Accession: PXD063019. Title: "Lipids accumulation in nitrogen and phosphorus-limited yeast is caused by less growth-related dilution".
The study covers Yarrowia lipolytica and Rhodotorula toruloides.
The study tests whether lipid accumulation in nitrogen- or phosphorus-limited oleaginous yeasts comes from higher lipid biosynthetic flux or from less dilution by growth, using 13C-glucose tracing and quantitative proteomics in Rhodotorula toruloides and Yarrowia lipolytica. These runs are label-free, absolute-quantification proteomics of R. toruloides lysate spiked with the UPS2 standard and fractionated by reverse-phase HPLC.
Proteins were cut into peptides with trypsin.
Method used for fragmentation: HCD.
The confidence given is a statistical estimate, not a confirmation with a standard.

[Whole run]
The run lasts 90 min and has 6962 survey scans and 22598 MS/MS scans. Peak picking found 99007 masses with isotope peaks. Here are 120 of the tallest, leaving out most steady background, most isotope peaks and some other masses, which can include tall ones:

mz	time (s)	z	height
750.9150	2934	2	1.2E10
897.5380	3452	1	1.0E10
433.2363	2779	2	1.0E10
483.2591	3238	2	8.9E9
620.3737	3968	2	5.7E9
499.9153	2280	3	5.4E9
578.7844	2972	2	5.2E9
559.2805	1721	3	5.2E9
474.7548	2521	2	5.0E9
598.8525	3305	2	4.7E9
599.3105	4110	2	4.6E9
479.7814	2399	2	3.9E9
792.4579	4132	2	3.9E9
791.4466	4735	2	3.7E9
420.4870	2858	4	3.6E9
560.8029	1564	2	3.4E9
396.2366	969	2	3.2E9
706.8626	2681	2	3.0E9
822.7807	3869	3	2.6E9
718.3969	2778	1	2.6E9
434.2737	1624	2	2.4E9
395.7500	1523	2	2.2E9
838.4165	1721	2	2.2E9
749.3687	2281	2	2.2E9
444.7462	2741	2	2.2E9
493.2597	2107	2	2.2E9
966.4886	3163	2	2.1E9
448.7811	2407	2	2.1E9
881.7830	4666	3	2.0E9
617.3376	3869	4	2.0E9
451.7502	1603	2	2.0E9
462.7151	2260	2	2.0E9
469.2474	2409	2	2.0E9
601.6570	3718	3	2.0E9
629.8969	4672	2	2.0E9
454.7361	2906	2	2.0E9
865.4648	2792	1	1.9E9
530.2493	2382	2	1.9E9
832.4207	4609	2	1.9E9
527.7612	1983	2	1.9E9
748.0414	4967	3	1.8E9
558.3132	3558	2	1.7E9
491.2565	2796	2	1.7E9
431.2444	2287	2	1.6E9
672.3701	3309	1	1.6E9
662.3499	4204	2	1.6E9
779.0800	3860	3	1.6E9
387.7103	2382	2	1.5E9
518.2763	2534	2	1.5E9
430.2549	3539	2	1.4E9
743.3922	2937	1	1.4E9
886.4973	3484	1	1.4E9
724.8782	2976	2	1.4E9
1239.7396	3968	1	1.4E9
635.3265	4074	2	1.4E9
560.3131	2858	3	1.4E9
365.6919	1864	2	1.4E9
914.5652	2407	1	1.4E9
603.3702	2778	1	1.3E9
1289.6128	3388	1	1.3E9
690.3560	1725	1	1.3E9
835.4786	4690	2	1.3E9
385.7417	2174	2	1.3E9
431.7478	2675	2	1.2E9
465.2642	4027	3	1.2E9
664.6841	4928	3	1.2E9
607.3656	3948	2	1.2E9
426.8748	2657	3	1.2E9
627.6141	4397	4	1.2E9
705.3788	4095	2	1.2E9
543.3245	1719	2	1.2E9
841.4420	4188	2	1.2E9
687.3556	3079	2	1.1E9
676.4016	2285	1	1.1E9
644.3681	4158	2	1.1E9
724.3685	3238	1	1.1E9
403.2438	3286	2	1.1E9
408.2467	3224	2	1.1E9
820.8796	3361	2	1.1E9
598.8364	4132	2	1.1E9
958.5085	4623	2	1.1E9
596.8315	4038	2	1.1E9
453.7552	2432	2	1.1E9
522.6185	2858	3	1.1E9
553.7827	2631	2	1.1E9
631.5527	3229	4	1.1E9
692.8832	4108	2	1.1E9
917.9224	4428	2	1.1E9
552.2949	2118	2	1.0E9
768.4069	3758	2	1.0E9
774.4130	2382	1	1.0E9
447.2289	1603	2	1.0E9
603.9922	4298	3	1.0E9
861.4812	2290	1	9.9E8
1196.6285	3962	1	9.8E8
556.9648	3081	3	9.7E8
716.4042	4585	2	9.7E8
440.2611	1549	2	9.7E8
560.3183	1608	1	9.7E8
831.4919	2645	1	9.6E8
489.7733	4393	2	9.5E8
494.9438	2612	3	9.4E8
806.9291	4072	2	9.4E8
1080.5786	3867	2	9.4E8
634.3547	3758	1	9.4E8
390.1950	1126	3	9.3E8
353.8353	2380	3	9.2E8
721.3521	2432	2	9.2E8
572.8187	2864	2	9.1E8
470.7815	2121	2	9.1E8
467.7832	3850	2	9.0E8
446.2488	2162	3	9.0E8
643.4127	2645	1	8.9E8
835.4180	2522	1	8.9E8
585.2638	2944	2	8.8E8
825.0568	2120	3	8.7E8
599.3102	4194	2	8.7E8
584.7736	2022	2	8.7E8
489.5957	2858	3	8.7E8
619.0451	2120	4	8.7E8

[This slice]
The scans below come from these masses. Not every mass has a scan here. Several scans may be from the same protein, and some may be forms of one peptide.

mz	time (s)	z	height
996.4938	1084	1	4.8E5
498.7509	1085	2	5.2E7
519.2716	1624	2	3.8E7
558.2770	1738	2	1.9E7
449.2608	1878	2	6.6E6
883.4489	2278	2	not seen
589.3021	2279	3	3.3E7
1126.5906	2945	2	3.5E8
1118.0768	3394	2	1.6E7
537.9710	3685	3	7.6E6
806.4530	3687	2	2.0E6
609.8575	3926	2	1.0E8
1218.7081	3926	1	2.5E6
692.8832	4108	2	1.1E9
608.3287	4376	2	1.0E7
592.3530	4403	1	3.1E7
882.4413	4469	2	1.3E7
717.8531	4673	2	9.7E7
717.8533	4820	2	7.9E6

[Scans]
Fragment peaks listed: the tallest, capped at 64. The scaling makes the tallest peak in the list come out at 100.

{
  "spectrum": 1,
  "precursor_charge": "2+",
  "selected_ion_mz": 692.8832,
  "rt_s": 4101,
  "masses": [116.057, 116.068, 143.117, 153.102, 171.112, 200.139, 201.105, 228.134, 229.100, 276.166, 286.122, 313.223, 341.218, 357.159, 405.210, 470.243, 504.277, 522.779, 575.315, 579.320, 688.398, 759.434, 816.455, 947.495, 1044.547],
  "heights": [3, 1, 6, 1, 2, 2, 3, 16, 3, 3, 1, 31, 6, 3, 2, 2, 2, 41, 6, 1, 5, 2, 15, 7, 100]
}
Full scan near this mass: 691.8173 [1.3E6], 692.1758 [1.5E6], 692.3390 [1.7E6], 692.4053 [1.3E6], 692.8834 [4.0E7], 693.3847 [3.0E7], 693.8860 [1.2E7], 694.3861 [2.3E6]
Likeliest peptide: LGGIPMGAIAVETR 99%
Fragment matches:
276.166	y2
405.210	y3
504.277	y4
575.315	y5
688.398	y6
759.434	y7
816.455	y8
947.495	y9
1044.547	y10
522.779	y10(2+)
579.320	y11(2+)
171.112	b2
228.134	b3
341.218	b4
153.102	b2-H2O
143.117	a2
200.139	a3
313.223	a4
201.105	int. PM-CO
229.100	int. PM
286.122	int. PMG
357.159	int. PMGA
470.243	int. PMGAI

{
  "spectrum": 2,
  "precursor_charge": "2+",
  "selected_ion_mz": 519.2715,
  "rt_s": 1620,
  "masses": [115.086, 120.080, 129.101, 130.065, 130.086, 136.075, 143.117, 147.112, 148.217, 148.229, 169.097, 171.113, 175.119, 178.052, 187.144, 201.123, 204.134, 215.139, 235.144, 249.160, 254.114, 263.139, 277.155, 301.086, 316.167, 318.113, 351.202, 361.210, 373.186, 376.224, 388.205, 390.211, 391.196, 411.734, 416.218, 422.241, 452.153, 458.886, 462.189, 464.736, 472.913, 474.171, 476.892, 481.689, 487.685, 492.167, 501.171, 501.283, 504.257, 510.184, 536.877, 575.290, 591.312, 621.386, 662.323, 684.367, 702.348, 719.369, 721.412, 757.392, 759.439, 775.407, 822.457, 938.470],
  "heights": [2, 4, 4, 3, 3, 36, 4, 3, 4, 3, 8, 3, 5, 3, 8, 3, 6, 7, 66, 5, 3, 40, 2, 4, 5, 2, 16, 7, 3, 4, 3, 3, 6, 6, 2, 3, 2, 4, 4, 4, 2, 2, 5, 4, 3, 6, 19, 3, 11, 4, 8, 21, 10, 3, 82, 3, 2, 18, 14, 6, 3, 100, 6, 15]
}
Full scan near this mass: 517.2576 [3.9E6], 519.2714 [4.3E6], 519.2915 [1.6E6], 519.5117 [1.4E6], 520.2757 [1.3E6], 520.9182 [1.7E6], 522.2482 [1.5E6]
Likeliest peptide: VYLSANSGAR 99%
Fragment matches:
175.119	y1
390.211	y4
504.257	y5
575.290	y6
662.323	y7
775.407	y8
388.205	y8(2+)
938.470	y9
263.139	b2
376.224	b3
373.186	y4-NH3
757.392	y8-H2O
235.144	a2
201.123	int. LS
249.160	int. YL-CO
277.155	int. YL
136.075	immonium Y

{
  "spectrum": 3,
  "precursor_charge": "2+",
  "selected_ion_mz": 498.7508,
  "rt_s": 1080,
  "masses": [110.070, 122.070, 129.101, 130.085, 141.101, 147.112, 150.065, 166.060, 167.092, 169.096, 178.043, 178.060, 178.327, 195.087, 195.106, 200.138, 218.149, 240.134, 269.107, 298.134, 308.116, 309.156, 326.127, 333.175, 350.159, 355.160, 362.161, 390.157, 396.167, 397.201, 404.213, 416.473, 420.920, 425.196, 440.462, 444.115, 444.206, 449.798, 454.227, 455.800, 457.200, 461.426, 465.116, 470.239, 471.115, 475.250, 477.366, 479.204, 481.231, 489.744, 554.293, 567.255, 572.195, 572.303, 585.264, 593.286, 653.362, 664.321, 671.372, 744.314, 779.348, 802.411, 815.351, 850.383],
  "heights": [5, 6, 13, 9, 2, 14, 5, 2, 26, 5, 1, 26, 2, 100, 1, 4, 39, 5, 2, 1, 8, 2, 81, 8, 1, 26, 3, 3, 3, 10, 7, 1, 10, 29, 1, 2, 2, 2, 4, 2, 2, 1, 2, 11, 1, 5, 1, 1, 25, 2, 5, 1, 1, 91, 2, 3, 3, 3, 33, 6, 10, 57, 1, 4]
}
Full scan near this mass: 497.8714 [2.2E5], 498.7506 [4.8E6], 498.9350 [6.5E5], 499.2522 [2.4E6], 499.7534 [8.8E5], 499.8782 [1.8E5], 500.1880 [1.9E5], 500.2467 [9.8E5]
Likeliest peptide: GHMVPAADAK 99%
Fragment matches:
147.112	y1
218.149	y2
333.175	y3
404.213	y4
475.250	y5
572.303	y6
671.372	y7
802.411	y8
470.239	y9(2+)
195.087	b2
326.127	b3
425.196	b4
593.286	b6
664.321	b7
779.348	b8
850.383	b9
129.101	y1-H2O
130.085	y1-NH3
200.138	y2-H2O
554.293	y6-H2O
653.362	y7-H2O
308.116	b3-H2O
167.092	a2
298.134	a3
397.201	a4
489.744	precursor-H2O(2+)
141.101	int. PA-CO
169.096	int. PA
240.134	int. PAA
269.107	int. HM
355.160	int. PAAD
110.070	immonium H

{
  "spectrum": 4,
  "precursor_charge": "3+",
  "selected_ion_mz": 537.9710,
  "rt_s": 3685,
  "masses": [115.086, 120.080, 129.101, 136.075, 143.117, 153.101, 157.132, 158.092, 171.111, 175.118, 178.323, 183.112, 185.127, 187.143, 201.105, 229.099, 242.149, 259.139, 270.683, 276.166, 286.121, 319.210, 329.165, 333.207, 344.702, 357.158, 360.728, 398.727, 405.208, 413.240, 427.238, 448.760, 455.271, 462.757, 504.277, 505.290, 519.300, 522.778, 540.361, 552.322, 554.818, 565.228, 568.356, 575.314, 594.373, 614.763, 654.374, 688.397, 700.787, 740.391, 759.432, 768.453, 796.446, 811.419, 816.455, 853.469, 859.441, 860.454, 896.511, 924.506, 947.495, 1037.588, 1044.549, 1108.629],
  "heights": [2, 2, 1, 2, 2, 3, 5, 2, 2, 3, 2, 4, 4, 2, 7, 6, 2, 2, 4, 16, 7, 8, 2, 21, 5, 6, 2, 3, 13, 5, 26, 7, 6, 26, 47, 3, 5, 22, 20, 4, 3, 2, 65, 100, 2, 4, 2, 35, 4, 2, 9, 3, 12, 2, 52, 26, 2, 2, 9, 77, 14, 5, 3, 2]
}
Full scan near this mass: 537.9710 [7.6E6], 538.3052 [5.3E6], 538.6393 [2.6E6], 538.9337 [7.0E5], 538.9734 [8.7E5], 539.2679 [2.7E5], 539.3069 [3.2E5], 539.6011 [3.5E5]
Compared with scan 1, this peptide measures about 227.14 Da heavier. The peaks in common include that scan's y4, y5, y6, y7, y8, y9, y10 and y10(2+). Moved by the same mass: that scan's b3 to 455.271 (b5 here), b4 to 568.356 (b6 here).
Likeliest peptide: ARLGGIPMGAIAVETR 99%
Fragment matches:
175.118	y1
276.166	y2
405.208	y3
504.277	y4
575.314	y5
688.397	y6
344.702	y6(2+)
759.432	y7
816.455	y8
947.495	y9
1044.549	y10
522.778	y10(2+)
455.271	b5
568.356	b6
333.207	b7(2+)
796.446	b8
398.727	b8(2+)
853.469	b9
427.238	b9(2+)
924.506	b10
462.757	b10(2+)
1037.588	b11
519.300	b11(2+)
1108.629	b12
554.818	b12(2+)
158.092	y1-NH3
259.139	y2-NH3
540.361	a6
768.453	a8
896.511	a10
143.117	int. LG-CO
157.132	int. AI-CO
171.111	int. LG
185.127	int. AI
201.105	int. PM-CO
229.099	int. PM
242.149	int. GAI
286.121	int. PMG
357.158	int. PMGA
413.240	int. IAVE

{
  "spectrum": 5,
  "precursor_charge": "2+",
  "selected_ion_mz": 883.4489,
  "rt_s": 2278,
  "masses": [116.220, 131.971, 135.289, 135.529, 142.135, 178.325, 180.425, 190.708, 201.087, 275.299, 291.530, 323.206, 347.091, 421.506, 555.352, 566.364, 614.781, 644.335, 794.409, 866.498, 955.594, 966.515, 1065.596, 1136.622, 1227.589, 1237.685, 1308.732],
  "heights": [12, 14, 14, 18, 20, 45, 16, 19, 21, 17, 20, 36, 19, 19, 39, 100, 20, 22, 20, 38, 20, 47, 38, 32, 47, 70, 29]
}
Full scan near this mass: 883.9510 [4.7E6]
Likeliest peptide: AEADAATAVAEAEPPKPK 90%
Fragment matches:
566.364	y5
966.515	y9
1065.596	y10
1136.622	y11
1237.685	y12
1308.732	y13
201.087	b2
323.206	int. PPK

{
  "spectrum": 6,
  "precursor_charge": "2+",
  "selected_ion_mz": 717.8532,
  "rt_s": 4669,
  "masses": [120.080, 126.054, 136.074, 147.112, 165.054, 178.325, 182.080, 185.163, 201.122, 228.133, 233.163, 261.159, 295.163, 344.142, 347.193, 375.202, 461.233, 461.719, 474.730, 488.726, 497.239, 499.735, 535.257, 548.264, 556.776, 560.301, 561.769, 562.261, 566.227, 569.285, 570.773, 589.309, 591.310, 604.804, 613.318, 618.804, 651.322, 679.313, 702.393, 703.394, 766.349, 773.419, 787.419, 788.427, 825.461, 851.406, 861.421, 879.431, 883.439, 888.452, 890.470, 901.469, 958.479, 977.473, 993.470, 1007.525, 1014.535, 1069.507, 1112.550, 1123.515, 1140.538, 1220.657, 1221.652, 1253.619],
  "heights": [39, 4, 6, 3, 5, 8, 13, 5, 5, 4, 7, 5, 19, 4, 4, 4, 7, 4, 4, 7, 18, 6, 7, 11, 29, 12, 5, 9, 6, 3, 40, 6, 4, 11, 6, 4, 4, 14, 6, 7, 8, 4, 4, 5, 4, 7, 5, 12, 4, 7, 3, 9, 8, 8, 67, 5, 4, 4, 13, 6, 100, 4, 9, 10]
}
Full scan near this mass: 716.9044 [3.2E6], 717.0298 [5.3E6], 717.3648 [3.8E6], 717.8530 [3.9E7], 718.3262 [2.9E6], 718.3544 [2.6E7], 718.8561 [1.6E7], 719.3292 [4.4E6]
Likeliest peptide: AADGNHISLNFLY 99%
Fragment matches:
182.080	y1
295.163	y2
566.227	b6
679.313	b7
766.349	b8
879.431	b9
993.470	b10
497.239	b10(2+)
1140.538	b11
570.773	b11(2+)
1253.619	b12
861.421	b9-H2O
488.726	b10-NH3(2+)
1123.515	b11-NH3
561.769	b11-H2O(2+)
562.261	b11-NH3(2+)
618.804	b12-NH3(2+)
651.322	a7
1112.550	a11
201.122	int. IS
228.133	int. LN
233.163	int. FL-CO
261.159	int. FL
375.202	int. LNF
120.080	immonium F
136.074	immonium Y

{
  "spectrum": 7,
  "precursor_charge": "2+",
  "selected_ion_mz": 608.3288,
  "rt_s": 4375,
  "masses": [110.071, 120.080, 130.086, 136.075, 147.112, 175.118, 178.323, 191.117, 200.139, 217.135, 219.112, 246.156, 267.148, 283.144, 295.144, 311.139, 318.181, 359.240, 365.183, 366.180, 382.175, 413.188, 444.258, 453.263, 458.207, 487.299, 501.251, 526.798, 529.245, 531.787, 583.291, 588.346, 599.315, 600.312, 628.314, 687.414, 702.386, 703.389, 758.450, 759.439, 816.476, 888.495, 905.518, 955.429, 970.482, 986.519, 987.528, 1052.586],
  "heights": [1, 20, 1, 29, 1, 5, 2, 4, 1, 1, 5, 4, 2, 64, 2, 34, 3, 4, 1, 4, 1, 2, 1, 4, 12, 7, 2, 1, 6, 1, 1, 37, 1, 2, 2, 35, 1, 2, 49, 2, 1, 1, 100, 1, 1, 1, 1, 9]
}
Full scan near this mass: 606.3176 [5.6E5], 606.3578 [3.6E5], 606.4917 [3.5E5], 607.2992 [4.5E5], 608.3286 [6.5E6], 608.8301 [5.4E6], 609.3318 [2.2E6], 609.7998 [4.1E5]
Likeliest peptide: YFFAVTQLAR 99%
Fragment matches:
175.118	y1
246.156	y2
359.240	y3
487.299	y4
588.346	y5
687.414	y6
758.450	y7
905.518	y8
453.263	y8(2+)
1052.586	y9
526.798	y9(2+)
311.139	b2
458.207	b3
529.245	b4
628.314	b5
888.495	y8-NH3
444.258	y8-H2O(2+)
283.144	a2
501.251	a4
191.117	int. FA-CO
219.112	int. FA
267.148	int. FF-CO
295.144	int. FF
318.181	int. FAV
366.180	int. FFA
120.080	immonium F
136.075	immonium Y

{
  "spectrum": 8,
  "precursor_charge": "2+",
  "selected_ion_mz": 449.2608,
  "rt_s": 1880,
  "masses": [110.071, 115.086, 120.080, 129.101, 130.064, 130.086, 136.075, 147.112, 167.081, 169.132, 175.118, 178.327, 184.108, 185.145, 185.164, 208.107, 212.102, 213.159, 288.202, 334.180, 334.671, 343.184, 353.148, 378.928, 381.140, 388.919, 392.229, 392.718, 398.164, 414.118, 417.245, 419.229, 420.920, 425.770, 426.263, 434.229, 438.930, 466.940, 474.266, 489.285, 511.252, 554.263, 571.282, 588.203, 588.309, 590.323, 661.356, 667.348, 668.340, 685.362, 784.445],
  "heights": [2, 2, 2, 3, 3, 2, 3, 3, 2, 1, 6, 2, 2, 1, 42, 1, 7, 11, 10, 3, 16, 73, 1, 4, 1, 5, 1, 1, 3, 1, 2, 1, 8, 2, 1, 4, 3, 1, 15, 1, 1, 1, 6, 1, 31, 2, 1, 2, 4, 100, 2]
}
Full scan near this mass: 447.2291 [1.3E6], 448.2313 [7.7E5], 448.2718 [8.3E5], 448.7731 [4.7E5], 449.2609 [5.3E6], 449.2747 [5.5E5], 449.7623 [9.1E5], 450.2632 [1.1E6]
Likeliest peptide: IVPNGELR 99%
Fragment matches:
175.118	y1
288.202	y2
417.245	y3
474.266	y4
588.309	y5
685.362	y6
343.184	y6(2+)
392.718	y7(2+)
213.159	b2
571.282	y5-NH3
667.348	y6-H2O
668.340	y6-NH3
334.180	y6-H2O(2+)
334.671	y6-NH3(2+)
185.164	a2
184.108	int. PN-CO
212.102	int. PN
398.164	int. PNGE
511.252	int. PNGEL

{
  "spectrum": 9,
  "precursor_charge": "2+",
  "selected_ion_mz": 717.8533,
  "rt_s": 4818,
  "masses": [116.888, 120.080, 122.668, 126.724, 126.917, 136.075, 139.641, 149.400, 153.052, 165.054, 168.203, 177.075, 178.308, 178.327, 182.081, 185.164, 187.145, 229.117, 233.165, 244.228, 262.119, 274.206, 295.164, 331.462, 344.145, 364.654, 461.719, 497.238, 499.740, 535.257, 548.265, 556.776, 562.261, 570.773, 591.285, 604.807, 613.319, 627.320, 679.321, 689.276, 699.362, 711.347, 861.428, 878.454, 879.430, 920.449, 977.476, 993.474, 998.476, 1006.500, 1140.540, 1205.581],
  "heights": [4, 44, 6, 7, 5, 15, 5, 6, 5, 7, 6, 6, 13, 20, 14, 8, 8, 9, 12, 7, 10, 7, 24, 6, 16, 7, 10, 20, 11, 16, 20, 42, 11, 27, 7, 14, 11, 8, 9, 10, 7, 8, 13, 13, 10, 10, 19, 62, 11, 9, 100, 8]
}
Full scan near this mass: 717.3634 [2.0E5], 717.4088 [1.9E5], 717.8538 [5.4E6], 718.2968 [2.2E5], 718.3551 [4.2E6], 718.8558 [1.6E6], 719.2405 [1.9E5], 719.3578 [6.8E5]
The same precursor as scan 6, but 2 min later. The peaks in common include scan 6's b7, b9, b10, b10(2+), b11, b11(2+), y1 and y2.
Likeliest peptide: AADGNHISLNFLY 80%; else something unlisted 20%
Fragment matches:
182.081	y1
295.164	y2
679.321	b7
879.430	b9
993.474	b10
497.238	b10(2+)
1140.540	b11
570.773	b11(2+)
627.320	b12(2+)
861.428	b9-H2O
562.261	b11-NH3(2+)
262.119	int. NF
120.080	immonium F
136.075	immonium Y

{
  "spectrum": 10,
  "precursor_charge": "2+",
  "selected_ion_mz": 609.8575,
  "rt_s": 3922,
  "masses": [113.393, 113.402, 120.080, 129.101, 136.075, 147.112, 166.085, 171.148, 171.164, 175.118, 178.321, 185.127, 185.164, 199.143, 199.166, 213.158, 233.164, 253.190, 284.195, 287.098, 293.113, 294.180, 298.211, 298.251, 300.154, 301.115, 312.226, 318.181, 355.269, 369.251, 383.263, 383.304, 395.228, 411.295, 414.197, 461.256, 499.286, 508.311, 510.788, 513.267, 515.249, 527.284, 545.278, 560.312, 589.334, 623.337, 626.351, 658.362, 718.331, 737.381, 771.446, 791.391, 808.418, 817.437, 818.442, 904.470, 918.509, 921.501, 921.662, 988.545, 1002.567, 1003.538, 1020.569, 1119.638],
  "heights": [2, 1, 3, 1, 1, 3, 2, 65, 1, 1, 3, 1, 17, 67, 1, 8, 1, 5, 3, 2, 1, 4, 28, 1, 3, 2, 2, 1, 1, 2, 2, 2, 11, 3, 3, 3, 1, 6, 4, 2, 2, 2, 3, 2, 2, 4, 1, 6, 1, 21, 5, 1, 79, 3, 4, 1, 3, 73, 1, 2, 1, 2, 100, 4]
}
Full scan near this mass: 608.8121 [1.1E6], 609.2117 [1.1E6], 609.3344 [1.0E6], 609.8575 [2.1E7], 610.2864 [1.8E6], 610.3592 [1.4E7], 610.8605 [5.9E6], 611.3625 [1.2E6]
Likeliest peptide: VVVIANDITFK 99%
Fragment matches:
147.112	y1
294.180	y2
395.228	y3
508.311	y4
623.337	y5
737.381	y6
808.418	y7
921.501	y8
461.256	y8(2+)
1020.569	y9
510.788	y9(2+)
1119.638	y10
199.143	b2
298.211	b3
411.295	b4
129.101	y1-H2O
791.391	y7-NH3
904.470	y8-NH3
1002.567	y9-H2O
1003.538	y9-NH3
171.148	a2
185.127	int. IA
185.164	int. VI-CO
213.158	int. VI
284.195	int. VIA
301.115	int. AND
312.226	int. VVI
383.263	int. VVIA
414.197	int. IAND
120.080	immonium F

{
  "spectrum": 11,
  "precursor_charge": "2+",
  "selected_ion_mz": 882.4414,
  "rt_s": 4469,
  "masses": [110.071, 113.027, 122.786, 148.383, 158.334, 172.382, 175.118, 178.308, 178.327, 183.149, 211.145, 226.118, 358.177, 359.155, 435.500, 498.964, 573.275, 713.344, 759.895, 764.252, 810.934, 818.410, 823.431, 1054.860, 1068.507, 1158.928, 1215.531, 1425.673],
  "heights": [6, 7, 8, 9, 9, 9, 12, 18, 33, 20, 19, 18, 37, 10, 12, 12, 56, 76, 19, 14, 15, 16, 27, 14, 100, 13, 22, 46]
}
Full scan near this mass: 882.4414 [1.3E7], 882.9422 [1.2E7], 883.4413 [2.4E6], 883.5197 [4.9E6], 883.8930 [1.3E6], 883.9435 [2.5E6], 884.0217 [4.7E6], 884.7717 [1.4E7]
Likeliest peptide: GAPLPIM(ox)PSPVDPWDR 90%
Fragment matches:
175.118	y1
573.275	y4
1068.507	y9
1215.531	y10
1425.673	y12
713.344	y12(2+)
818.410	y14(2+)
226.118	b3
183.149	int. PL-CO
211.145	int. PL
358.177	int. PIM(ox)

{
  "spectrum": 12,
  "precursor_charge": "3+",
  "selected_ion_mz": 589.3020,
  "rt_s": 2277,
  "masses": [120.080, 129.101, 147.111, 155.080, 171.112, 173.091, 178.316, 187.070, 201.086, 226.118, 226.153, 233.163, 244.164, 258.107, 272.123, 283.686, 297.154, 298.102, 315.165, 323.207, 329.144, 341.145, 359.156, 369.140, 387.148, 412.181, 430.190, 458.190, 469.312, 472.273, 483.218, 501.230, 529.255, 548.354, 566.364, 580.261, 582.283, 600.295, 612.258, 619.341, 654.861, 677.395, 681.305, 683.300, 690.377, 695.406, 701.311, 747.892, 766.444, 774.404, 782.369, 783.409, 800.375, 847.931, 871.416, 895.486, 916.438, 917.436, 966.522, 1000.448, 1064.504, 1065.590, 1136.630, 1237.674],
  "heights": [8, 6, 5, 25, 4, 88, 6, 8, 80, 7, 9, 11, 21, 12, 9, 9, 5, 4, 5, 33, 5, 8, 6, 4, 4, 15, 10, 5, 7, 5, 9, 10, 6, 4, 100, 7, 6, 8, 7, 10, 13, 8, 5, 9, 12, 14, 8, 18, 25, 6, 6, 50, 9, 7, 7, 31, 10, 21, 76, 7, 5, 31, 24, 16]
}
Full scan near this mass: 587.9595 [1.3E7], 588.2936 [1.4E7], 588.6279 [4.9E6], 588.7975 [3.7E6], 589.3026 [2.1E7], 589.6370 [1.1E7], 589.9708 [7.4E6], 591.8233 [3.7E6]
Same neutral mass as scan 5, at another charge and at about the same time. Shared peaks include scan 5's b2, y5, y9, y10, y11 and y12.
Likeliest peptide: AEADAATAVAEAEPPKPK 99%
Fragment matches:
147.111	y1
244.164	y2
469.312	y4
566.364	y5
283.686	y5(2+)
695.406	y6
766.444	y7
895.486	y8
966.522	y9
1065.590	y10
1136.630	y11
1237.674	y12
619.341	y12(2+)
654.861	y13(2+)
690.377	y14(2+)
747.892	y15(2+)
783.409	y16(2+)
847.931	y17(2+)
201.086	b2
272.123	b3
387.148	b4
458.190	b5
701.311	b8
800.375	b9
871.416	b10
1000.448	b11
129.101	y1-H2O
226.153	y2-H2O
677.395	y6-H2O
774.404	y16-H2O(2+)
369.140	b4-H2O
612.258	b7-H2O
683.300	b8-H2O
782.369	b9-H2O
173.091	a2
359.156	a4
430.190	a5
171.112	int. AV
187.070	int. AD
258.107	int. ADA
315.165	int. AATA
323.207	int. PPK
329.144	int. ADAA

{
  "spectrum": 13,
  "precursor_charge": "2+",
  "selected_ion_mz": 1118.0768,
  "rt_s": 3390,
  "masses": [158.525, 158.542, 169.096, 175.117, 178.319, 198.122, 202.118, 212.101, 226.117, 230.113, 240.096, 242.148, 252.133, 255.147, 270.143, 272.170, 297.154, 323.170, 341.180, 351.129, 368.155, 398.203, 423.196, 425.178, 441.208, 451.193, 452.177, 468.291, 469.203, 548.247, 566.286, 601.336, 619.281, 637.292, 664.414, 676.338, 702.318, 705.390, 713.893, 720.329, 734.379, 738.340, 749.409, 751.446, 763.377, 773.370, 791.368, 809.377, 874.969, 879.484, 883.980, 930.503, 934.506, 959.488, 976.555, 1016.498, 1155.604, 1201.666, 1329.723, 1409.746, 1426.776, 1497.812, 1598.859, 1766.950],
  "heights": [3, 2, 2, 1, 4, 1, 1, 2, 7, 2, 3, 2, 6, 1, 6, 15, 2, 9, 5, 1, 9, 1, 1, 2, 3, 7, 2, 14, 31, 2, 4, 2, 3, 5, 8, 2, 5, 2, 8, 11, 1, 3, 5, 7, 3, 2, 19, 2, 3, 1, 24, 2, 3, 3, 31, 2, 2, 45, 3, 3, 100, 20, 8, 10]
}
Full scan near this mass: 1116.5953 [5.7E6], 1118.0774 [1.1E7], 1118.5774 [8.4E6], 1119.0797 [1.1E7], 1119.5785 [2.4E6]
Likeliest peptide: (pyro)-QQQTPATAPQPQPGASPVPVPR 99%
Fragment matches:
175.117	y1
272.170	y2
468.291	y4
664.414	y6
751.446	y7
976.555	y10
1201.666	y12
601.336	y12(2+)
1329.723	y13
1426.776	y14
713.893	y14(2+)
1497.812	y15
749.409	y15(2+)
1598.859	y16
1766.950	y18
883.980	y18(2+)
934.506	y19(2+)
240.096	b2
368.155	b3
469.203	b4
637.292	b6
738.340	b7
809.377	b8
255.147	y2-NH3
1409.746	y14-NH3
874.969	y18-H2O(2+)
351.129	b3-NH3
451.193	b4-H2O
452.177	b4-NH3
548.247	b5-H2O
619.281	b6-H2O
720.329	b7-H2O
791.368	b8-H2O
212.101	a2
441.208	a4
169.096	int. PA
198.122	int. PQ-CO
202.118	int. QT-CO
226.117	int. PQ
230.113	int. QT
252.133	int. TPA-H2O
270.143	int. TPA
297.154	int. APQ
323.170	int. PQP
341.180	int. PATA
398.203	int. QTPA

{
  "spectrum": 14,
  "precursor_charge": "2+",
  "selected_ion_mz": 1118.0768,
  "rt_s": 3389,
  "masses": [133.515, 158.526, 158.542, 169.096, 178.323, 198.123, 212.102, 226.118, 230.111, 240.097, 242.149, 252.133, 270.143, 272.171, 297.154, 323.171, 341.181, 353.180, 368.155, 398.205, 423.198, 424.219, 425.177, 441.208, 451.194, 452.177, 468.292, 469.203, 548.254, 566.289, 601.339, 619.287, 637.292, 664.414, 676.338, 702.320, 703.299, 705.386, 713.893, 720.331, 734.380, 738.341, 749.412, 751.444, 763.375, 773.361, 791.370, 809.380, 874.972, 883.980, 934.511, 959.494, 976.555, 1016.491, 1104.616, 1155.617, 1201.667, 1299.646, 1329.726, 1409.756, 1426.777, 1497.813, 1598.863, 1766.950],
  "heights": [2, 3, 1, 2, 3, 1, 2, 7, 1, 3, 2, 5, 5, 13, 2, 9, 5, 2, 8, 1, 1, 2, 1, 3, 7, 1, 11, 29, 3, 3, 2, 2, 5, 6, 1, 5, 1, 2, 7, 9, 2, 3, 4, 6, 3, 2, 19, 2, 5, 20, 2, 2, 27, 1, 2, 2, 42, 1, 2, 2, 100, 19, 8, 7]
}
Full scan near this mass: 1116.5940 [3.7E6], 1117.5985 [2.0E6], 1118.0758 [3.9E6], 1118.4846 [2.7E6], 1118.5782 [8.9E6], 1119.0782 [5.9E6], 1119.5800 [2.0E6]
Same precursor as scan 13 and at about the same time. The peaks in common include that scan's y14, y14(2+), y15, y15(2+), y16, y18, y18(2+) and y19(2+).
Likeliest peptide: (pyro)-QQQTPATAPQPQPGASPVPVPR 99%
Fragment matches:
272.171	y2
468.292	y4
664.414	y6
751.444	y7
976.555	y10
1104.616	y11
1201.667	y12
601.339	y12(2+)
1329.726	y13
1426.777	y14
713.893	y14(2+)
1497.813	y15
749.412	y15(2+)
1598.863	y16
1766.950	y18
883.980	y18(2+)
934.511	y19(2+)
240.097	b2
368.155	b3
469.203	b4
637.292	b6
738.341	b7
809.380	b8
1409.756	y14-NH3
705.386	y14-NH3(2+)
874.972	y18-H2O(2+)
451.194	b4-H2O
452.177	b4-NH3
619.287	b6-H2O
720.331	b7-H2O
791.370	b8-H2O
212.102	a2
441.208	a4
169.096	int. PA
198.123	int. PQ-CO
226.118	int. PQ
230.111	int. QT
252.133	int. TPA-H2O
270.143	int. TPA
297.154	int. APQ
323.171	int. PQP
341.181	int. PATA
398.205	int. QTPA
566.289	int. PATAPQ

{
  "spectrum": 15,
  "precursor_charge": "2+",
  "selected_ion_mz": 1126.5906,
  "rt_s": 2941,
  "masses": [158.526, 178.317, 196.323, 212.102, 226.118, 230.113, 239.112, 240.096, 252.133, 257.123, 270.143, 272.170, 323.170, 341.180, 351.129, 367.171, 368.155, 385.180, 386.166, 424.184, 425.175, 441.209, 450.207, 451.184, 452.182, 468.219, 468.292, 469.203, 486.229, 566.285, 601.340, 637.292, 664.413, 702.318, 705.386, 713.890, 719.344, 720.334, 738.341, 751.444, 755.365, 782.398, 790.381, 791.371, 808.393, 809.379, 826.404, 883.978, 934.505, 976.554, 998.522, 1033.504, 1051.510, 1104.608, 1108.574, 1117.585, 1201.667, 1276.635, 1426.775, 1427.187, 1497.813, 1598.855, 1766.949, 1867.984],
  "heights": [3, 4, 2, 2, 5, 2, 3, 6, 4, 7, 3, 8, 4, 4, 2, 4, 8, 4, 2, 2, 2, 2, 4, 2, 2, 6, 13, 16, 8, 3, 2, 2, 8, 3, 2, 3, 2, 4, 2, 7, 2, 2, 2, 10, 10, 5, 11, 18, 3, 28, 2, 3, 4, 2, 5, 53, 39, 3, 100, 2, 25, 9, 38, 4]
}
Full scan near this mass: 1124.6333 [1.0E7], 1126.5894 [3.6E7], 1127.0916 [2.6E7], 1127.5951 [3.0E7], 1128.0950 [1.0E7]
Against scan 13, this peptide measures about 17.03 Da heavier. Recurring here: that scan's y12(2+), y14, y14(2+), y15, y16, y18, y18(2+) and y19(2+). Shifted by that mass: scan 13's b2 to 257.123, b3 to 385.180, b4 to 486.229, b7 to 755.365, b8 to 826.404.
Likeliest peptide: QQQTPATAPQPQPGASPVPVPR 99%
Fragment matches:
272.170	y2
468.292	y4
664.413	y6
751.444	y7
976.554	y10
1104.608	y11
1201.667	y12
601.340	y12(2+)
1426.775	y14
713.890	y14(2+)
1497.813	y15
1598.855	y16
1766.949	y18
883.978	y18(2+)
1867.984	y19
934.505	y19(2+)
998.522	y20(2+)
257.123	b2
385.180	b3
486.229	b4
755.365	b7
826.404	b8
1051.510	b10
1276.635	b12
705.386	y14-NH3(2+)
239.112	b2-H2O
240.096	b2-NH3
367.171	b3-H2O
368.155	b3-NH3
468.219	b4-H2O
469.203	b4-NH3
637.292	b6-NH3
738.341	b7-NH3
808.393	b8-H2O
809.379	b8-NH3
1033.504	b10-H2O
1117.585	precursor-H2O(2+)
212.102	int. QT-H2O
226.118	int. PQ
230.113	int. QT
252.133	int. TPA-H2O
270.143	int. TPA
323.170	int. PQP
341.180	int. PATA

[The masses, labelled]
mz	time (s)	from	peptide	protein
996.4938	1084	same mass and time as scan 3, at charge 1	GHMVPAADAK	Endonuclease (A0A0K3CH10)
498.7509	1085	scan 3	GHMVPAADAK	Endonuclease (A0A0K3CH10)
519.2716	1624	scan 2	VYLSANSGAR	Acetyl-CoA carboxylase (A0A0K3C6V6)
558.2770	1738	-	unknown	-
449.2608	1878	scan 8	IVPNGELR	Acetyl-CoA carboxylase (A0A0K3C6V6)
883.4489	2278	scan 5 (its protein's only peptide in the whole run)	AEADAATAVAEAEPPKPK	L domain-like protein (A0A2T0AHP6) (rests on one peptide)
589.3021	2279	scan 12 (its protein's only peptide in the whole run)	AEADAATAVAEAEPPKPK	L domain-like protein (A0A2T0AHP6) (rests on one peptide)
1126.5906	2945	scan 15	QQQTPATAPQPQPGASPVPVPR	Endonuclease (A0A0K3CH10)
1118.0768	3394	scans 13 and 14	(pyro)-QQQTPATAPQPQPGASPVPVPR	Endonuclease (A0A0K3CH10)
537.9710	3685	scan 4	ARLGGIPMGAIAVETR	Acetyl-CoA carboxylase (A0A0K3C6V6)
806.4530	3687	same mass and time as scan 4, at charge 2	ARLGGIPMGAIAVETR	Acetyl-CoA carboxylase (A0A0K3C6V6)
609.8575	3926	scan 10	VVVIANDITFK	Acetyl-CoA carboxylase (A0A0K3C6V6)
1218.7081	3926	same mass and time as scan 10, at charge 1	VVVIANDITFK	Acetyl-CoA carboxylase (A0A0K3C6V6)
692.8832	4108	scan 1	LGGIPMGAIAVETR	Acetyl-CoA carboxylase (A0A0K3C6V6)
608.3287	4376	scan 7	YFFAVTQLAR	Acetyl-CoA carboxylase (A0A0K3C6V6)
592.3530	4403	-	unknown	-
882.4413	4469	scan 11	GAPLPIM(ox)PSPVDPWDR	Acetyl-CoA carboxylase (A0A0K3C6V6)
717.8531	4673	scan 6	AADGNHISLNFLY	Acetyl-CoA carboxylase (A0A0K3C6V6)
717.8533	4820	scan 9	AADGNHISLNFLY (uncertain)	Acetyl-CoA carboxylase (A0A0K3C6V6), if the peptide is right

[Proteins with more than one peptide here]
- Scans 1, 2, 4, 6, 7, 8, 10 and 11: 8 peptides of Acetyl-CoA carboxylase (FGENESH: predicted gene_1.238, A0A0K3C6V6). These scans cover residues 1383-1395, 1583-1593, 1604-1613, 1620-1629, 1815-1830, 1884-1899 and 1990-1997 of its 2233 residues. Scan 9 may belong here too.
- Scans 3, 13, 14 and 15: 2 peptides of Endonuclease (FGENESH: predicted gene_4.108, A0A0K3CH10). These scans cover residues 31-52 and 154-163 of its 360 residues.